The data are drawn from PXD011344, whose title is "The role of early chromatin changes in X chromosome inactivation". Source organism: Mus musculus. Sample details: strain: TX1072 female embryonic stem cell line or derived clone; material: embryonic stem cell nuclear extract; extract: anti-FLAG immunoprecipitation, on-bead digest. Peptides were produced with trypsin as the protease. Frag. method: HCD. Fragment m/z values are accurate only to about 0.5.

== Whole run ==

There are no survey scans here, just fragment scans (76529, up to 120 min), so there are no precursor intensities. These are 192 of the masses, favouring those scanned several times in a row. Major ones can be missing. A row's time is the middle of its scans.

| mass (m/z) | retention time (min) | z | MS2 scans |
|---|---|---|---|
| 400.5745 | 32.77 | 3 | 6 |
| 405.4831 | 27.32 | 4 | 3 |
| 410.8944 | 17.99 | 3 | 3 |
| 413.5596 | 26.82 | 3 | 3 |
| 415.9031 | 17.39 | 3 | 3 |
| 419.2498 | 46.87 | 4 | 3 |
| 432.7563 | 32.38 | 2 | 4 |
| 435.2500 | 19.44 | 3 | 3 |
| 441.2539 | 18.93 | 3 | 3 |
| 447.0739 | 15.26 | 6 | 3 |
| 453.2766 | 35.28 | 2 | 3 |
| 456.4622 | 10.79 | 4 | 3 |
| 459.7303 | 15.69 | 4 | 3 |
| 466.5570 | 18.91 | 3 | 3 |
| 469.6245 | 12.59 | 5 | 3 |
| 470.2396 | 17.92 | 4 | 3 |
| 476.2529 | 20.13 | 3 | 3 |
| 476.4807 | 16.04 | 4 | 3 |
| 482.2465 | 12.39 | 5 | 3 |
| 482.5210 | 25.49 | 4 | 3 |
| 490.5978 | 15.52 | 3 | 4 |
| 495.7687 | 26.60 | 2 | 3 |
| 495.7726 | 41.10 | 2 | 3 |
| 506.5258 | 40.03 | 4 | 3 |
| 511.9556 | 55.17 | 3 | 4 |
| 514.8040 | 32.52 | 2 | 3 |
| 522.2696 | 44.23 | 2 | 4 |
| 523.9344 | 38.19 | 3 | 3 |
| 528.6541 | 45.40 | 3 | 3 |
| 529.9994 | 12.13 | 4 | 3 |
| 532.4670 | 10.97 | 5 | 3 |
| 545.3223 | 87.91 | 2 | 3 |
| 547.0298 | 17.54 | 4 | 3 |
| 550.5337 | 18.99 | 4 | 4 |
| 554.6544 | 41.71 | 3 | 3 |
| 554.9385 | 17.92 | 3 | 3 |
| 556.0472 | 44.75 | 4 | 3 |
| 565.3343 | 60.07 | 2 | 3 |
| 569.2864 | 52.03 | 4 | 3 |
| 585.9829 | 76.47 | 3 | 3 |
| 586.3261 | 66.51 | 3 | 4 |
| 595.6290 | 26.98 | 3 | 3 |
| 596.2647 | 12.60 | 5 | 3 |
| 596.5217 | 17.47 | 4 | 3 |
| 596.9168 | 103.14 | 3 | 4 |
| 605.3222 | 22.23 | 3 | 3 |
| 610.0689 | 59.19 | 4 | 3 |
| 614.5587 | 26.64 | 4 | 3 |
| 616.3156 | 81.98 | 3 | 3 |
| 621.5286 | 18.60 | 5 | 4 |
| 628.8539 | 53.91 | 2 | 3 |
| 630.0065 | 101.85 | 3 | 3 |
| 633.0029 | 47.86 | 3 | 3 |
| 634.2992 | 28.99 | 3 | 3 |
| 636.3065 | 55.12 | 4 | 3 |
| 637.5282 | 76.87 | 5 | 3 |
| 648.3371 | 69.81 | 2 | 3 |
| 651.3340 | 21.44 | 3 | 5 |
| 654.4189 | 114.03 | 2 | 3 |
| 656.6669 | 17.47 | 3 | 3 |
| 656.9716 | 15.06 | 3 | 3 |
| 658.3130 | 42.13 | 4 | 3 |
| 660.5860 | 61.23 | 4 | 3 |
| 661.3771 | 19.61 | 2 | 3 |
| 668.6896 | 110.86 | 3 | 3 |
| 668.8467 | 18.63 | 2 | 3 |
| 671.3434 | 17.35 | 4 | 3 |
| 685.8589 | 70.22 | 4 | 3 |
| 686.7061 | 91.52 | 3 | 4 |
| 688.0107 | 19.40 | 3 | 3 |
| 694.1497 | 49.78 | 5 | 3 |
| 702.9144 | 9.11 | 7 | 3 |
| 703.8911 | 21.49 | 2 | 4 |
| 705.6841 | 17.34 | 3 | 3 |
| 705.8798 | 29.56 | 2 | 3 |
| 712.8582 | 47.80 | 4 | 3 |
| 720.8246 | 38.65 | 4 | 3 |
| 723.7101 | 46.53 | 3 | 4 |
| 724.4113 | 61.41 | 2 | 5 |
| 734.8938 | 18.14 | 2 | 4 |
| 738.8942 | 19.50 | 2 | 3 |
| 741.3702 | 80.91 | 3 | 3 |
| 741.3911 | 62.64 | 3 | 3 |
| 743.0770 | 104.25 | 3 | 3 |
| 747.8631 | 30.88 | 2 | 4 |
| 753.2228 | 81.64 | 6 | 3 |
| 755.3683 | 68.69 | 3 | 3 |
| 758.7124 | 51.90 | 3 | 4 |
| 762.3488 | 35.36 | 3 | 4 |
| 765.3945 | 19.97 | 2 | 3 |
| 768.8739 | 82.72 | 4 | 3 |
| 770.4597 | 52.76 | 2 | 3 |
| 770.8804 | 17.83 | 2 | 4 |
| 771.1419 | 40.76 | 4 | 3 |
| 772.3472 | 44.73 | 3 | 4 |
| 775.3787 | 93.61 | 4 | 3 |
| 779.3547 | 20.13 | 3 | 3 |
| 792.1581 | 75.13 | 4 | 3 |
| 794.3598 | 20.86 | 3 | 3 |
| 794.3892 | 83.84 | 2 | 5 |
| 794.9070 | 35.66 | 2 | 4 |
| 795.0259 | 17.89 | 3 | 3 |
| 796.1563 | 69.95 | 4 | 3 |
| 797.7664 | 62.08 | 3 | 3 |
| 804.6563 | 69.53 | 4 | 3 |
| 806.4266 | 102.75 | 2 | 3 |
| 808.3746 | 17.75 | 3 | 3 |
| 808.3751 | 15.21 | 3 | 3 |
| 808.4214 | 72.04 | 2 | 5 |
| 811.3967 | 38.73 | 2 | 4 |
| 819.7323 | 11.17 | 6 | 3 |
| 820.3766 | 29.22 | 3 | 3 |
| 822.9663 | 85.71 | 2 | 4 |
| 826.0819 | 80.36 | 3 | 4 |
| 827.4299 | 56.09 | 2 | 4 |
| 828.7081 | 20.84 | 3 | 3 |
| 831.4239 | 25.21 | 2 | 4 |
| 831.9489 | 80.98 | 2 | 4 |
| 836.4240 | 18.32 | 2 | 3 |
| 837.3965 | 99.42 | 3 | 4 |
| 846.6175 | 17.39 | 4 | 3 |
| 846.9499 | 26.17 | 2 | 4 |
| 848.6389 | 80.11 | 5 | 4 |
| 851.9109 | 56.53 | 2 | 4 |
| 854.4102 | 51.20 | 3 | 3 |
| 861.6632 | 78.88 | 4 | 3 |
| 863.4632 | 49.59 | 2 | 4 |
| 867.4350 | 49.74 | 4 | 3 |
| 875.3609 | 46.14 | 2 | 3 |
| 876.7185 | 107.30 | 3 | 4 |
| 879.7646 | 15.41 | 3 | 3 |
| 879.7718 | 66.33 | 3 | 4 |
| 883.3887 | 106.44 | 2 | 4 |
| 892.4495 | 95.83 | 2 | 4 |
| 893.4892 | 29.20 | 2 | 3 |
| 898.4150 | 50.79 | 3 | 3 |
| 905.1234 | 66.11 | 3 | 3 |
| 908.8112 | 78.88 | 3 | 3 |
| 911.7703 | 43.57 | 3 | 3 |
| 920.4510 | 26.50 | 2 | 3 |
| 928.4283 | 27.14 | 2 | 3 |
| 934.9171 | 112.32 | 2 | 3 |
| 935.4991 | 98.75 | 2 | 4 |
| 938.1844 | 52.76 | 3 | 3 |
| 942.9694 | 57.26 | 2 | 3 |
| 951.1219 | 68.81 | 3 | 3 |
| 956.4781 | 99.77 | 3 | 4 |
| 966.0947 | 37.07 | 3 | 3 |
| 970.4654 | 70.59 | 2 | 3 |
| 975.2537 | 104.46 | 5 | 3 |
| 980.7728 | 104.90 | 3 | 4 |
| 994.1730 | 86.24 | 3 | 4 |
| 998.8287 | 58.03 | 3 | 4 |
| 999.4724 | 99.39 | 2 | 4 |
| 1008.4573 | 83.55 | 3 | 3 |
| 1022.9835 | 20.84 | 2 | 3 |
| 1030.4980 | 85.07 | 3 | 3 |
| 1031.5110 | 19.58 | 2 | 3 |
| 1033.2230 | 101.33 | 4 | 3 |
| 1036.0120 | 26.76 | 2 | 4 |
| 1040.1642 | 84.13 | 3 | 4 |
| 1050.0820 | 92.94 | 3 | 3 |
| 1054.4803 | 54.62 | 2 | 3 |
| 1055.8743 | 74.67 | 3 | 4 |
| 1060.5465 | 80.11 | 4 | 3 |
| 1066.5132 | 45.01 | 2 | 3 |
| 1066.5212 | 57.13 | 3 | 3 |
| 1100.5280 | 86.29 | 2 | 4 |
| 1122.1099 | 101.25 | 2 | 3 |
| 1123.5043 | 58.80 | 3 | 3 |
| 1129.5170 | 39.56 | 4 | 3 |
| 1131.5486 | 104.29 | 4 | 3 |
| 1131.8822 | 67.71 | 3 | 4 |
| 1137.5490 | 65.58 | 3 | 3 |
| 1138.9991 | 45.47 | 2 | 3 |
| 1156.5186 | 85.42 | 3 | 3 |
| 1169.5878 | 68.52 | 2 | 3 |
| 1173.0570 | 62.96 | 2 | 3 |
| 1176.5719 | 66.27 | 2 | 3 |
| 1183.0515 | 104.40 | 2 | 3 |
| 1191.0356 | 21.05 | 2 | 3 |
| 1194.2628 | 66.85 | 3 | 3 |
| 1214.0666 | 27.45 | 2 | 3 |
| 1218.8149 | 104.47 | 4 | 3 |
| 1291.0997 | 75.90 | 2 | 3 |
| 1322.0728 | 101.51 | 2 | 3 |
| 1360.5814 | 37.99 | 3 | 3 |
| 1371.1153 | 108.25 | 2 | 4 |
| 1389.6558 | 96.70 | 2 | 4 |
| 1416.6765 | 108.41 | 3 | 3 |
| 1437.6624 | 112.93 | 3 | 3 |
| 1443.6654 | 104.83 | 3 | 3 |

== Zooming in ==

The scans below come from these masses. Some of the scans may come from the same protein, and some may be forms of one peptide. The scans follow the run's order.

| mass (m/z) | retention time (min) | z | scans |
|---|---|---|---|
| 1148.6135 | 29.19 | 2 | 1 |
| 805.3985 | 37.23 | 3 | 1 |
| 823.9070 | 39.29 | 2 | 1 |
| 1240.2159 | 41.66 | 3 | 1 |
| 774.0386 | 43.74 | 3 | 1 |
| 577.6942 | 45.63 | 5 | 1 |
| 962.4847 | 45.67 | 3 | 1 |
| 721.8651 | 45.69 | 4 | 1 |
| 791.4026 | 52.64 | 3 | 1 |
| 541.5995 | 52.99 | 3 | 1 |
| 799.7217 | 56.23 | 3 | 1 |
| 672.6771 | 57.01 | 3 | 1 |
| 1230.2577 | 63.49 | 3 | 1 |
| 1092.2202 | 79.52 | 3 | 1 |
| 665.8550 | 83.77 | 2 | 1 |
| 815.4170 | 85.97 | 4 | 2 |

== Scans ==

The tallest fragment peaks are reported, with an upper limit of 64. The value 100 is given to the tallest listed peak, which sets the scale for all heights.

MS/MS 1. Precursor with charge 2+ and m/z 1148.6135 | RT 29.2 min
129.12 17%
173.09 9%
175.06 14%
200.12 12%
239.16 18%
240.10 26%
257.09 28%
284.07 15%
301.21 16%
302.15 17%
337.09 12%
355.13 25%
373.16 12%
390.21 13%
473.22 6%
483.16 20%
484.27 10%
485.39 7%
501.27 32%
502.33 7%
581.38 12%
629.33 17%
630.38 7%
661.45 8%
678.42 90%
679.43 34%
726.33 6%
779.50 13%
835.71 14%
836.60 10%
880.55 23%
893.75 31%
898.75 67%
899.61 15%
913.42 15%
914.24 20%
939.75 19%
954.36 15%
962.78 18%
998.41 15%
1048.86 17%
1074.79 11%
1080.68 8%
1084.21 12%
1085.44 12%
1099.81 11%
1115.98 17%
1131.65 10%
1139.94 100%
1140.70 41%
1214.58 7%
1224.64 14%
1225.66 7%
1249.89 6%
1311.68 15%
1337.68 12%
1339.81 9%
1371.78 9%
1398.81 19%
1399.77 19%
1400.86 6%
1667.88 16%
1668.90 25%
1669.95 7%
Interpretation: EATAQKPTASSGSTVTTPPPLVR
Confidence in the match: 99%
Next best: none close
Protein: Transcriptional repressor p66 alpha (Gatad2a, Q8CHY6)
Assigned peaks: y1 175.06 | y5 581.38 | y6 678.42 | y7 779.50 | y8 880.55 | y10 1080.68 | y12 1224.64 | y13 1311.68 | y14 1398.81 | y17 1667.88 | y18++ 898.75 | y19++ 962.78 | y20++ 998.41 | y21++ 1048.86 | y22++ 1084.21 | b3 302.15 | b4 373.16 | b5 501.27 | b6 629.33 | b7 726.33 | y2-NH3 257.09 | y6-NH3 661.45 | b3-H2O 284.07 | b4-H2O 355.13 | b5-H2O 483.16 | b15-NH3 1399.77 | a2 173.09 | a5 473.22 | p-H2O++ 1139.94 | b5 M+1 502.33 | b6 M+1 630.38 | y6 M+1 679.43 | y12 M+1 1225.66 | b15-NH3 M+1 1400.86

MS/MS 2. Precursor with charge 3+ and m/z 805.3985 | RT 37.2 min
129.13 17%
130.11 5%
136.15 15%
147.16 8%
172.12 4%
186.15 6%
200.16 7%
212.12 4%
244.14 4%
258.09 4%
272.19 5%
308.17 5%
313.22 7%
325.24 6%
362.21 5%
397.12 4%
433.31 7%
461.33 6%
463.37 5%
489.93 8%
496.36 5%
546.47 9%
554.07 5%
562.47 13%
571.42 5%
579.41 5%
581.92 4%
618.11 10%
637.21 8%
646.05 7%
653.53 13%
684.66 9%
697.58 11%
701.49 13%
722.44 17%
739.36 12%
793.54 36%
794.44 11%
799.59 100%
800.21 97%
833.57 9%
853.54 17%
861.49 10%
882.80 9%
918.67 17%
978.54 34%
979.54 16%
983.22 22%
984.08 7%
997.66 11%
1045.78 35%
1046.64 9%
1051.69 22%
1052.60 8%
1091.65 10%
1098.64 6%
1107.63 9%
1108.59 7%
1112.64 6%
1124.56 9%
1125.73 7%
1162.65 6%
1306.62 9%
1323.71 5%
Interpretation: QALHEAVEMDQAIGKAGAMTSQK
Confidence in the match: 99%
Next best: none close
Protein: Alkaline phosphatase, tissue-nonspecific isozyme (Alpl, P09242)
Assigned peaks: y1 147.16 | y3 362.21 | y4 463.37 | y7 722.44 | y8 793.54 | y9++ 461.33 | y10 978.54 | y10++ 489.93 | y11 1091.65 | y11++ 546.47 | y12 1162.65 | y12++ 581.92 | y13++ 646.05 | y16++ 833.57 | y17++ 882.80 | y18++ 918.67 | y19++ 983.22 | y20++ 1051.69 | y20+++ 701.49 | b2 200.16 | b3 313.22 | b5 579.41 | b10 1124.56 | b12 1323.71 | y1-H2O 129.13 | b4-NH3 433.31 | b8-NH3 861.49 | b11-H2O++ 618.11 | b12-NH3 1306.62 | b12-H2O++ 653.53 | a2 172.12 | p-H2O+++ 799.59 | y8 M+1 794.44 | y10 M+1 979.54

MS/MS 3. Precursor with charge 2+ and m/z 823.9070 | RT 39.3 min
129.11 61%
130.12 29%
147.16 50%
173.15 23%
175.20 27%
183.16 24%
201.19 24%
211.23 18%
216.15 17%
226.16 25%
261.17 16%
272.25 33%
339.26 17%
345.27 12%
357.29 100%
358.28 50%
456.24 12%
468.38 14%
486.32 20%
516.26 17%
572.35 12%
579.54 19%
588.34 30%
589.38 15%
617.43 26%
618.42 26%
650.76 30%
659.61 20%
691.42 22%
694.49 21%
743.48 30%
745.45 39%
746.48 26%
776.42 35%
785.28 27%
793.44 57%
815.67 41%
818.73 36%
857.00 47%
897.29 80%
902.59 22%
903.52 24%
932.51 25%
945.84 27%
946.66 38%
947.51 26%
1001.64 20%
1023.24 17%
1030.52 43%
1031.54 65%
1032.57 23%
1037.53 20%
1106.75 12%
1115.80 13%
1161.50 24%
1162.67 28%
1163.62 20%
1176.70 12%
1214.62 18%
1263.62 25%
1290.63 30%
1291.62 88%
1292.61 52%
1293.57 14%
Interpretation: TLDRSGDLGDMEPLK
Confidence in the match: 99%
Next best: none close
Protein: Catenin delta-1 (Ctnnd1, P30999)
Assigned peaks: y1 147.16 | y3 357.29 | y5 617.43 | y8 902.59 | y12++ 659.61 | b7 745.45 | b10 1030.52 | b12 1290.63 | b13++ 694.49 | y1-H2O 129.11 | y3-H2O 339.26 | b4-H2O or y4-H2O 468.38 | b4 or y4 486.32 | y11 or b11 1161.50

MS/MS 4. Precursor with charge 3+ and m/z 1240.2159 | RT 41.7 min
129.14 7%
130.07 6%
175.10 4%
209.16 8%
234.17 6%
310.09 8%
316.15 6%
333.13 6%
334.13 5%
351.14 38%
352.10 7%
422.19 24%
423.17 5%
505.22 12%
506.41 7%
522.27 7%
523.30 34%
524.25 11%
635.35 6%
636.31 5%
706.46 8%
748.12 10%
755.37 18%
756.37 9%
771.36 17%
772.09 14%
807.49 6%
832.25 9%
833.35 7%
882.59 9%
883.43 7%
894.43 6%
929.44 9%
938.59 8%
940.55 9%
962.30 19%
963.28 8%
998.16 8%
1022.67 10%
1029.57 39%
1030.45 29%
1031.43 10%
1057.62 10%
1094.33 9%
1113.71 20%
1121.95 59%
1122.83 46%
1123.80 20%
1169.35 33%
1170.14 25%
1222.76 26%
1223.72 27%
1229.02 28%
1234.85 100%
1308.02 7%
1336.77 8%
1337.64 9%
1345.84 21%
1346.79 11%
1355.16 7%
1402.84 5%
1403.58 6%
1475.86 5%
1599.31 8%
Interpretation: VNHATPSAAYAHSADRDWYSDNEMPPEALSQGCK
Confidence in the match: 90%
Next best: none close
Protein: Alkaline phosphatase, tissue-nonspecific isozyme (Alpl, P09242)
Assigned peaks: y5 522.27 | y6 635.35 | y7 706.46 | y10 1029.57 | y13 1403.58 | y19++ 1113.71 | y32+++ 1169.35 | b3 351.14 | b4 422.19 | b5 523.30 | b19++ 1057.62 | b24++ 1345.84 | b26+++ 962.30 | y1-H2O 129.14 | b3-H2O 333.13 | b24-H2O++ 1336.77 | b5-H2O or y5-NH3 505.22 | b3 M+1 352.10 | b4 M+1 423.17 | b5 M+1 524.25 | y10 M+1 1030.45

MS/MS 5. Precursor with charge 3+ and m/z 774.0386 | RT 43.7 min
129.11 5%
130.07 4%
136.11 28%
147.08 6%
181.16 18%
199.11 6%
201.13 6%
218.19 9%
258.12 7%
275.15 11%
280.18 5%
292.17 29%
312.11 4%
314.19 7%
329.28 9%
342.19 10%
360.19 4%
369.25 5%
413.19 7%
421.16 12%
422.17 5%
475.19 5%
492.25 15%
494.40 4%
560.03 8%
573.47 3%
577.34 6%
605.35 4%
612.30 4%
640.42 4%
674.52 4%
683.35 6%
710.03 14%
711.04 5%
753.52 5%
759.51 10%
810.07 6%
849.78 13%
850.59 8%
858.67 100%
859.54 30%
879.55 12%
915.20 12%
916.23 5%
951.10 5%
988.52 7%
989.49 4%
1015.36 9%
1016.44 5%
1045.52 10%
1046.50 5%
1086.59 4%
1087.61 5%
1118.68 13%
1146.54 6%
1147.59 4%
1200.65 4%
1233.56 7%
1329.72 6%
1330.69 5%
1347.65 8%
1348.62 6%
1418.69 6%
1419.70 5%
Interpretation: YQEALPTVANSTGPHAASCFGAK
Confidence in the match: 99%
Next best: none close
Protein: Catenin delta-1 (Ctnnd1, P30999)
Assigned peaks: y1 147.08 | y2 218.19 | y6 612.30 | y7 683.35 | y7++ 342.19 | y10 988.52 | y11 1045.52 | y12 1146.54 | y13 1233.56 | y14 1347.65 | y15 1418.69 | y15++ 710.03 | y16++ 759.51 | y17++ 810.07 | y18++ 858.67 | y19++ 915.20 | y21++ 1015.36 | b2 292.17 | b3 421.16 | b4 492.25 | b5 605.35 | b10 1087.61 | y1-H2O 129.11 | y2-NH3 201.13 | y3-NH3 258.12 | b4-NH3 475.19 | a5 577.34 | y3 or b2-NH3 275.15 | y18-H2O++ or y18-NH3++ 849.78 | immonium Y 136.11 | y10 M+1 989.49 | y11 M+1 1046.50 | y12 M+1 1147.59 | y14 M+1 1348.62 | y15 M+1 1419.70

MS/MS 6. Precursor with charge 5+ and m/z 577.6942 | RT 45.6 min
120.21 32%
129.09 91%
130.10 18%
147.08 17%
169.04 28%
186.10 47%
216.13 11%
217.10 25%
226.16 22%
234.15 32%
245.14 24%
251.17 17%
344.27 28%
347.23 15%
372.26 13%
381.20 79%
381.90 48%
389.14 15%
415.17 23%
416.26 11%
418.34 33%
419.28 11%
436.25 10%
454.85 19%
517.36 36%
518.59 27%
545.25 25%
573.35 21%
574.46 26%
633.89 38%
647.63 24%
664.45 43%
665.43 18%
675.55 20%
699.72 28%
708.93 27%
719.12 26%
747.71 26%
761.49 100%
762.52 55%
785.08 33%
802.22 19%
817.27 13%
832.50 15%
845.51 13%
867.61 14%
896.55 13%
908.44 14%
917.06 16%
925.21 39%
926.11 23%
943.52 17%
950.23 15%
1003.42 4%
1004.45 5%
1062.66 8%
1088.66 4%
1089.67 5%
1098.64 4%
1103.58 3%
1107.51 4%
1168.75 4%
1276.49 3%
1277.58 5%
Interpretation: GQLHHNTGEETRLEMDKFPFVALSK
Confidence in the match: 99%
Next best: none close
Protein: Alkaline phosphatase, tissue-nonspecific isozyme (Alpl, P09242)
Assigned peaks: y1 147.08 | y2 234.15 | y3 347.23 | y4 418.34 | y5 517.36 | y6 664.45 | y7 761.49 | y7++ 381.20 | y8 908.44 | y18+++ 699.72 | y24+++ 943.52 | b2 186.10 | b4 436.25 | b5 573.35 | b6++ 344.27 | b8 845.51 | b10 1103.58 | b14++ 802.22 | b15++ 867.61 | b16++ 925.21 | b18++ 1062.66 | b18+++ 708.93 | y1-H2O 129.09 | y2-H2O 216.13 | y2-NH3 217.10 | b2-NH3 169.04 | y21+++ or b21-H2O+++ 817.27 | p-H2O^5 574.46 | immonium F 120.21 | y4 M+1 419.28 | y6 M+1 665.43 | y7 M+1 762.52

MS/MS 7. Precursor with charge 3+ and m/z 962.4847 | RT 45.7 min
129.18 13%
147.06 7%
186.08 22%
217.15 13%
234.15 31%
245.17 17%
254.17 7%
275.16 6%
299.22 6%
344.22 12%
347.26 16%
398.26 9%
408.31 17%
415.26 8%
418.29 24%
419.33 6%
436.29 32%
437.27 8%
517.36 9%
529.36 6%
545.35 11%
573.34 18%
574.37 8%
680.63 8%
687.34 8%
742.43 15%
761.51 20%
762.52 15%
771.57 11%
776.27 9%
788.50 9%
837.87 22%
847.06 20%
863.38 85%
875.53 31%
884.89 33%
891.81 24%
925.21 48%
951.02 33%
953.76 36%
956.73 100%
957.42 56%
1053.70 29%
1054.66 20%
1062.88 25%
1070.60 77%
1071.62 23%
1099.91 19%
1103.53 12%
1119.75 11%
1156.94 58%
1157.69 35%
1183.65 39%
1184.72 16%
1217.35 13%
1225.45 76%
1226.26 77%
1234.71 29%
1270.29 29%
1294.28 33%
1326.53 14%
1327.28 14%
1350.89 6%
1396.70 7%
Interpretation: no reliable match

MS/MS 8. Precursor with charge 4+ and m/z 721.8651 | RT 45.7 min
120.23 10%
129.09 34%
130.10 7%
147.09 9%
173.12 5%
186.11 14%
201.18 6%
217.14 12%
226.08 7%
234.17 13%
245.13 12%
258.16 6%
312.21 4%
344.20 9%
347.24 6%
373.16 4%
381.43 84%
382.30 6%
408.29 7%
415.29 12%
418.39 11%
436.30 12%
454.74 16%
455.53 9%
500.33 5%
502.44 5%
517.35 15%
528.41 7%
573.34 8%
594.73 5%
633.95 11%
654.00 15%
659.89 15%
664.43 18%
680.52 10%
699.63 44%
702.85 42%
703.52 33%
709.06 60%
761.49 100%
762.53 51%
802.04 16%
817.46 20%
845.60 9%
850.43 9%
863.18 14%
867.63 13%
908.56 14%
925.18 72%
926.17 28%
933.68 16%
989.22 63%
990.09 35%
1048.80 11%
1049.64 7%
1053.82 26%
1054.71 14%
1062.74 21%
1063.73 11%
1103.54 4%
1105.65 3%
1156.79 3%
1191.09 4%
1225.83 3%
The same neutral mass as scan 6, at another charge and at about the same time. Recurring here: scan 6's y3, y4, y5, y6, y7, y7++, y8 and y18+++.
Interpretation: GQLHHNTGEETRLEMDKFPFVALSK
Confidence in the match: 99%
Next best: none close
Protein: Alkaline phosphatase, tissue-nonspecific isozyme (Alpl, P09242)
Assigned peaks: y1 147.09 | y2 234.17 | y3 347.24 | y4 418.39 | y5 517.35 | y6 664.43 | y7 761.49 | y7++ 381.43 | y8 908.56 | y8++ 454.74 | y15+++ 594.73 | y18+++ 699.63 | y20++ 1156.79 | y22+++ 863.18 | b2 186.11 | b4 436.30 | b5 573.34 | b6++ 344.20 | b10 1103.54 | b14++ 802.04 | b15++ 867.63 | b16++ 925.18 | b17++ 989.22 | b17+++ 659.89 | b18++ 1062.74 | b18+++ 709.06 | y1-H2O 129.09 | y2-NH3 217.14 | y5-NH3 500.33 | a4 408.29 | immonium F 120.23 | y7 M+1 762.53

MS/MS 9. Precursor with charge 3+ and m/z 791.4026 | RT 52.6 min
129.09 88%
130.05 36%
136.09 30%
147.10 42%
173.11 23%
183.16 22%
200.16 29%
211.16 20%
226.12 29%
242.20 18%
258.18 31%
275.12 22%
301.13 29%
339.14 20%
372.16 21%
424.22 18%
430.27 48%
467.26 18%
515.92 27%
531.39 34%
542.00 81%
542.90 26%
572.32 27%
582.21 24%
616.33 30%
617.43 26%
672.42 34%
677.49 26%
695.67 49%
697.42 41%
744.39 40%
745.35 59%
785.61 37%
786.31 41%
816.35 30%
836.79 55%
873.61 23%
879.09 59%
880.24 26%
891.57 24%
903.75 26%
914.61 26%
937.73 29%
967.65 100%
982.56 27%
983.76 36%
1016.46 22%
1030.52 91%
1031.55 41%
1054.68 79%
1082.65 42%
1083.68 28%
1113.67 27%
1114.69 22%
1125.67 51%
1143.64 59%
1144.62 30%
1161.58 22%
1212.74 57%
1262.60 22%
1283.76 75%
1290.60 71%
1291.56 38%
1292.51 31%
Relative to scan 3, this peptide measures about 725.39 Da heavier. Recurring here: that scan's b7, b10, b12 and y1. Shifted by that mass: that scan's y3 to 1082.65 (y10 here).
Interpretation: TLDRSGDLGDMEPLKGAPLMQK
Confidence in the match: 90%
Next best: none close
Protein: Catenin delta-1 (Ctnnd1, P30999)
Assigned peaks: y1 147.10 | y2 275.12 | y5 616.33 | y7 744.39 | y10 1082.65 | y10++ 542.00 | b7 745.35 | b10 1030.52 | b10++ 515.92 | b11 1161.58 | b12 1290.60 | b17++ 879.09 | b21++ 1113.67 | y1-H2O 129.09 | y9-H2O 967.65 | y17-H2O++ 891.57 | b11-H2O++ 572.32 | p-H2O+++ 785.61 | b10 M+1 1031.55 | y10 M+1 1083.68 | b12 M+1 1291.56

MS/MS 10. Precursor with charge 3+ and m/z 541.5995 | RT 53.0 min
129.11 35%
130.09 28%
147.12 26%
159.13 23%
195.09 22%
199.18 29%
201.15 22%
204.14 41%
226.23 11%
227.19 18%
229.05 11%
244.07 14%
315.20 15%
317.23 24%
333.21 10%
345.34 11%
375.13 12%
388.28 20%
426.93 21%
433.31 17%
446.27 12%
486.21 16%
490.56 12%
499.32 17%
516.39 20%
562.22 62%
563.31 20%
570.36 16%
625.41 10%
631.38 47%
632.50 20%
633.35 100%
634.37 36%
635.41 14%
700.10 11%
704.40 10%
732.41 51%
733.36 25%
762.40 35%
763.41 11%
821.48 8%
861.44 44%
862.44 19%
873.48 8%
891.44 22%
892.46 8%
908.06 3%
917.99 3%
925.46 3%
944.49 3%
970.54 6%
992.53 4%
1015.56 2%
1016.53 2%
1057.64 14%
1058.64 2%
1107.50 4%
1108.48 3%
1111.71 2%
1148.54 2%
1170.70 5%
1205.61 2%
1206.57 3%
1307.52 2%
Interpretation: (-17.03)-QALHEAVEMDQAIGK
Confidence in the match: 99%
Next best: none close
Protein: Alkaline phosphatase, tissue-nonspecific isozyme (Alpl, P09242)
Assigned peaks: y1 147.12 | y2 204.14 | y3 317.23 | y3++ 159.13 | y4 388.28 | y5 516.39 | y6 631.38 | y7 762.40 | y8 891.44 | y8++ 446.27 | b4 433.31 | b5 562.22 | b6 633.35 | b7 732.41 | b8 861.44 | b9 992.53 | b10 1107.50 | y1-H2O 129.11 | y5-NH3 499.32 | y8-H2O 873.48 | b5 M+1 563.31 | y6 M+1 632.50 | b6 M+1 634.37 | b7 M+1 733.36 | y7 M+1 763.41 | b8 M+1 862.44 | y8 M+1 892.46 | b10 M+1 1108.48

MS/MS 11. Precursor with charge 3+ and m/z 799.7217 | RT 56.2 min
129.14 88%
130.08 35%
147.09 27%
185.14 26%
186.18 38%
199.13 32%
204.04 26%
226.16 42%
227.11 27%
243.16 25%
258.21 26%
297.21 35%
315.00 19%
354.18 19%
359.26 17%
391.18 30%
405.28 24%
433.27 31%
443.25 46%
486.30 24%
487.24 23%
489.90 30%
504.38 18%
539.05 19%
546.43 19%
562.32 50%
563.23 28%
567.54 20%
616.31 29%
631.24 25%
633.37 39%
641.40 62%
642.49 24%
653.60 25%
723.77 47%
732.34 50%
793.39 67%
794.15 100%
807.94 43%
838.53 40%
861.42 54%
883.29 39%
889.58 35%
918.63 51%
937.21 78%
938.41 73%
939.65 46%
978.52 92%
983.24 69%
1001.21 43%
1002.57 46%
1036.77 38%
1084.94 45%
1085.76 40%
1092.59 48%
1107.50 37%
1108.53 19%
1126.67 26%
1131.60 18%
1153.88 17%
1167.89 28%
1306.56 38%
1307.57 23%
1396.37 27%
Relative to scan 2, the neutral mass is about 17.03 Da lighter. The peaks in common include scan 2's y1, y8, y10, y10++, y11++, y17++, y18++ and y19++. Shifted by that mass: that scan's b5 to 562.32, b10 to 1107.50, b12 to 1306.56.
Interpretation: (-17.03)-QALHEAVEMDQAIGKAGAMTSQK
Confidence in the match: 99%
Next best: none close
Protein: Alkaline phosphatase, tissue-nonspecific isozyme (Alpl, P09242)
Assigned peaks: y1 147.09 | y8 793.39 | y10 978.52 | y10++ 489.90 | y11++ 546.43 | y17++ 883.29 | y18++ 918.63 | y19++ 983.24 | b4 433.27 | b5 562.32 | b6 633.37 | b7 732.34 | b8 861.42 | b10 1107.50 | b12 1306.56 | b12++ 653.60 | b16++ 838.53 | y1-H2O 129.14 | y2-NH3 258.21 | b6-NH3 616.31 | a4 405.28 | b10 M+1 1108.53 | b12 M+1 1307.57

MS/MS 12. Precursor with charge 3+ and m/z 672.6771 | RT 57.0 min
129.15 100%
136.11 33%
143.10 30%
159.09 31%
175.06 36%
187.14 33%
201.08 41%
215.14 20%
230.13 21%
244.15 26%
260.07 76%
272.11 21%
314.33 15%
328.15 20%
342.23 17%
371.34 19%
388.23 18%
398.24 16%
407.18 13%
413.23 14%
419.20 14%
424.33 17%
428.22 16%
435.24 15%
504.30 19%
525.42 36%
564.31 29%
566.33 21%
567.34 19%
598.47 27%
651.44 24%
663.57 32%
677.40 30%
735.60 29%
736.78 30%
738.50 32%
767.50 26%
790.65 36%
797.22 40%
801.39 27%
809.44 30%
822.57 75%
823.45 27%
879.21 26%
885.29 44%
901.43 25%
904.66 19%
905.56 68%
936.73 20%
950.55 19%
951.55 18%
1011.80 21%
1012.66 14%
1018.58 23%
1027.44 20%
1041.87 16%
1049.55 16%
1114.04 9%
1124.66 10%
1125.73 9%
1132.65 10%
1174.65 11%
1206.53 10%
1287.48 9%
Interpretation: SGDLGDM(+15.99)EPLKGAPLMQKI
Confidence in the match: 85%
Next best: none close
Protein: Catenin delta-1 (Ctnnd1, P30999)
Assigned peaks: y3 388.23 | y11++ 598.47 | y13++ 736.78 | y15++ 822.57 | y17++ 936.73 | b13 1287.48 | y2 or b3 260.07 | y16++ or b17++ 879.21

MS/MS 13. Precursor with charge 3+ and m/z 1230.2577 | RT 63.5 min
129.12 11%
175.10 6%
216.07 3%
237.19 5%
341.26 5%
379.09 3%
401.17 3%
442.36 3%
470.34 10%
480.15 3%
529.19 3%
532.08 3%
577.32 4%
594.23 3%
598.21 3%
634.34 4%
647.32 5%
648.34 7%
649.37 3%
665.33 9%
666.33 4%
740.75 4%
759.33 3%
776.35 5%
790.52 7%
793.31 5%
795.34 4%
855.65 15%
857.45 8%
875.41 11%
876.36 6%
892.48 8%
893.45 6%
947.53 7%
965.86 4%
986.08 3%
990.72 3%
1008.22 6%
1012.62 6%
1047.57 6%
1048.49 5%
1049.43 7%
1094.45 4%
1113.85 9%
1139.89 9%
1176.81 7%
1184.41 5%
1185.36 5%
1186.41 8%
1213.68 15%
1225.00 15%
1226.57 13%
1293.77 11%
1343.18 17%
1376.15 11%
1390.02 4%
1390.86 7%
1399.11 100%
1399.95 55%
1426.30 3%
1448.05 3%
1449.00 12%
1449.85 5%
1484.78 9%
Interpretation: TYNTNAQVPDSAGTATAYLCGVKANEGTVGVSAATER at M+1
Confidence in the match: 90%
Next best: none close
Protein: Alkaline phosphatase, tissue-nonspecific isozyme (Alpl, P09242)
Assigned peaks: y1 175.10 | y6 634.34 | y8 790.52 | y10 990.72 | y11 1047.57 | y25++ 1213.68 | y29++ 1399.11 | b3 379.09 | b4 480.15 | b5 594.23 | b6 665.33 | b7 793.31 | b8 892.48 | b5-NH3 577.32 | b6-H2O 647.32 | b6-NH3 648.34 | b7-NH3 776.35 | a2 237.19 | b8-NH3 or y18++ 875.41 | b6-NH3 M+1 649.37 | b6 M+1 666.33 | y11 M+1 1048.49

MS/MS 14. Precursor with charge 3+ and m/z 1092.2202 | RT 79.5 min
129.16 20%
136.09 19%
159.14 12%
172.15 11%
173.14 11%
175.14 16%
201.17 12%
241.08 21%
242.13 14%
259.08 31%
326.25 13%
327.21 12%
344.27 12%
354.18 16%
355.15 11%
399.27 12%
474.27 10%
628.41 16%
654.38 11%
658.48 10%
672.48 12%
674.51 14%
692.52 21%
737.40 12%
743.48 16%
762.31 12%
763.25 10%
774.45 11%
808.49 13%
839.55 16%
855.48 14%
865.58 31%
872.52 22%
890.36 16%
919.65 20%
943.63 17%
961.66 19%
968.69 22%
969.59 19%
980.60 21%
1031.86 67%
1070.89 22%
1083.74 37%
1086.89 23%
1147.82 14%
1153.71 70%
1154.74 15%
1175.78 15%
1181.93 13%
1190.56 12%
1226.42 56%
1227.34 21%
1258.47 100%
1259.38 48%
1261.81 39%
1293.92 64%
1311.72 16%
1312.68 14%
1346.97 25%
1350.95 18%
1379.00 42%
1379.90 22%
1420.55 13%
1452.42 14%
Interpretation: GNSIFGLAPM(+15.99)VSDTDKKPFTAILYGNGPGYK
Confidence in the match: 90%
Next best: none close
Protein: Alkaline phosphatase, tissue-nonspecific isozyme (Alpl, P09242)
Assigned peaks: y7 692.52 | y8 855.48 | y9 968.69 | y20++ 1086.89 | y23++ 1258.47 | y24++ 1293.92 | y26++ 1379.00 | y27++ 1452.42 | b2 172.15 | b3 259.08 | b12 1190.56 | y1-H2O 129.16 | y7-H2O 674.51 | b7-NH3 672.48 | b8-NH3 743.48 | b9-H2O or y23+++ 839.55 | immonium Y 136.09

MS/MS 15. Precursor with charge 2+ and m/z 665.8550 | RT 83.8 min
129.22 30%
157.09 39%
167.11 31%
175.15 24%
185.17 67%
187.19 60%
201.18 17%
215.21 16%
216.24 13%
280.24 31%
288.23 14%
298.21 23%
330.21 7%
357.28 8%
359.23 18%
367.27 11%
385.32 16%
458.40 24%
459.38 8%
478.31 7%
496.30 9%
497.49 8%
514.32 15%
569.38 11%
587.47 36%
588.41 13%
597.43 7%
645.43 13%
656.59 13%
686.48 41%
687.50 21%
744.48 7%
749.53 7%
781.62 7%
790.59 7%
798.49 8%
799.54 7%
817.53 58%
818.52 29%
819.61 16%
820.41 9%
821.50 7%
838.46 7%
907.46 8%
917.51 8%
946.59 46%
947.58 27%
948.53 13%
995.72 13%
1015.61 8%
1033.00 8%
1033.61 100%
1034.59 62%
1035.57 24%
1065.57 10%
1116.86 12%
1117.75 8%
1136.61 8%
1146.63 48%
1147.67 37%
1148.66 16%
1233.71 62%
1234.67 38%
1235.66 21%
Interpretation: PSLSEMVEVALR
Confidence in the match: 99%
Next best: none close
Protein: Alkaline phosphatase, tissue-nonspecific isozyme (Alpl, P09242)
Assigned peaks: y1 175.15 | y2 288.23 | y3 359.23 | y4 458.40 | y5 587.47 | y6 686.48 | y7 817.53 | y8 946.59 | y9 1033.61 | y10 1146.63 | y11 1233.71 | b2 185.17 | b3 298.21 | b4 385.32 | b5 514.32 | b6 645.43 | b7 744.48 | y5-H2O 569.38 | b2-H2O 167.11 | b3-H2O 280.24 | b4-H2O 367.27 | b5-H2O 496.30 | a2 157.09 | a4 357.28 | y4 M+1 459.38 | y5 M+1 588.41 | y6 M+1 687.50 | y7 M+1 818.52 | y8 M+1 947.58 | y9 M+1 1034.59 | y10 M+1 1147.67 | y11 M+1 1234.67

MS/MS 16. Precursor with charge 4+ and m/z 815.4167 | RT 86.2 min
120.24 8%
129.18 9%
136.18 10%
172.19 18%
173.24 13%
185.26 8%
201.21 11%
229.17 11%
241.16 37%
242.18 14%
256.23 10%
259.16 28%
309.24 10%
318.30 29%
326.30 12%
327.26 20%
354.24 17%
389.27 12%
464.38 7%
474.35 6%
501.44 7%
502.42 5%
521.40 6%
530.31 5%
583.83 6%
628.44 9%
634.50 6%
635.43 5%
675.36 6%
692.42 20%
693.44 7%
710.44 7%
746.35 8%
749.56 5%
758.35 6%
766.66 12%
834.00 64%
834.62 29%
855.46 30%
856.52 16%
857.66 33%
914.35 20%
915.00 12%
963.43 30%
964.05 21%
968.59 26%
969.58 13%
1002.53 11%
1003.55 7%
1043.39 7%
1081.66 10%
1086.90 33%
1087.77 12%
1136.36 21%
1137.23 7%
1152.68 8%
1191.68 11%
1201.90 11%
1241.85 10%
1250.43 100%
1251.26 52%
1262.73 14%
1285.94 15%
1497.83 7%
Against scan 14, this peptide measures about 16.00 Da lighter. The peaks in common include that scan's b2, b3, y7, y8, y9 and y20++. Moved by the same mass, divided by the ion's charge: scan 14's y23++ to 1250.43, y24++ to 1285.94.
Interpretation: GNSIFGLAPMVSDTDKKPFTAILYGNGPGYK
Confidence in the match: 99%
Next best: none close
Protein: Alkaline phosphatase, tissue-nonspecific isozyme (Alpl, P09242)
Assigned peaks: y4 464.38 | y5 521.40 | y6++ 318.30 | y7 692.42 | y8 855.46 | y9 968.59 | y10 1081.66 | y11 1152.68 | y14 1497.83 | y14++ 749.56 | y19++ 1043.39 | y20++ 1086.90 | y21++ 1136.36 | y22++ 1201.90 | y23++ 1250.43 | y23+++ 834.00 | y24++ 1285.94 | y26+++ 914.35 | y27+++ 963.43 | b2 172.19 | b3 259.16 | y1-H2O 129.18 | y7-NH3 675.36 | b3-H2O 241.16 | b4-H2O 354.24 | b5-H2O 501.44 | b9 or y24+++ 857.66 | immonium F 120.24 | immonium Y 136.18 | y7 M+1 693.44 | y8 M+1 856.52 | y9 M+1 969.58

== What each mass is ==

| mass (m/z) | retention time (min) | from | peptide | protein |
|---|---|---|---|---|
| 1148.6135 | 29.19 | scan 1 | EATAQKPTASSGSTVTTPPPLVR | Gatad2a |
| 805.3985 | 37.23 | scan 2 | QALHEAVEMDQAIGKAGAMTSQK | Alpl |
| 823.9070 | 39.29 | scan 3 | TLDRSGDLGDMEPLK | Ctnnd1 |
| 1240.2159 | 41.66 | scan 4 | VNHATPSAAYAHSADRDWYSDNEMPPEALSQGCK | Alpl |
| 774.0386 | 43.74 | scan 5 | YQEALPTVANSTGPHAASCFGAK | Ctnnd1 |
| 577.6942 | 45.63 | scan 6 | GQLHHNTGEETRLEMDKFPFVALSK | Alpl |
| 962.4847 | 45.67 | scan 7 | no label | - |
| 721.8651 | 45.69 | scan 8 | GQLHHNTGEETRLEMDKFPFVALSK | Alpl |
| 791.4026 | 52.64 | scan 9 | TLDRSGDLGDMEPLKGAPLMQK | Ctnnd1 |
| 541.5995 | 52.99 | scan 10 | (-17.03)-QALHEAVEMDQAIGK | Alpl |
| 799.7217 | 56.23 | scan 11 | (-17.03)-QALHEAVEMDQAIGKAGAMTSQK | Alpl |
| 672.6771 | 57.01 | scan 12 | SGDLGDM(+15.99)EPLKGAPLMQKI | Ctnnd1 |
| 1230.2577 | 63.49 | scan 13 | TYNTNAQVPDSAGTATAYLCGVKANEGTVGVSAATER at M+1 | Alpl |
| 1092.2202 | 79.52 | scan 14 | GNSIFGLAPM(+15.99)VSDTDKKPFTAILYGNGPGYK | Alpl |
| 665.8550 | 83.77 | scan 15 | PSLSEMVEVALR | Alpl |
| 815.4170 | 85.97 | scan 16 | GNSIFGLAPMVSDTDKKPFTAILYGNGPGYK | Alpl |

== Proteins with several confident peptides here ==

- Scans 2, 4, 6, 8, 10, 11, 13, 14, 15 and 16: 7 peptides of Alkaline phosphatase, tissue-nonspecific isozyme (Alpl, P09242). These scans cover residues 75-136, 169-202, 307-318, 347-369 and 392-422 of its 524 residues.
- Scans 3, 5, 9 and 12: 4 peptides of Catenin delta-1 (Ctnnd1, P30999). These scans cover residues 600-622 and 916-938 of its 938 residues.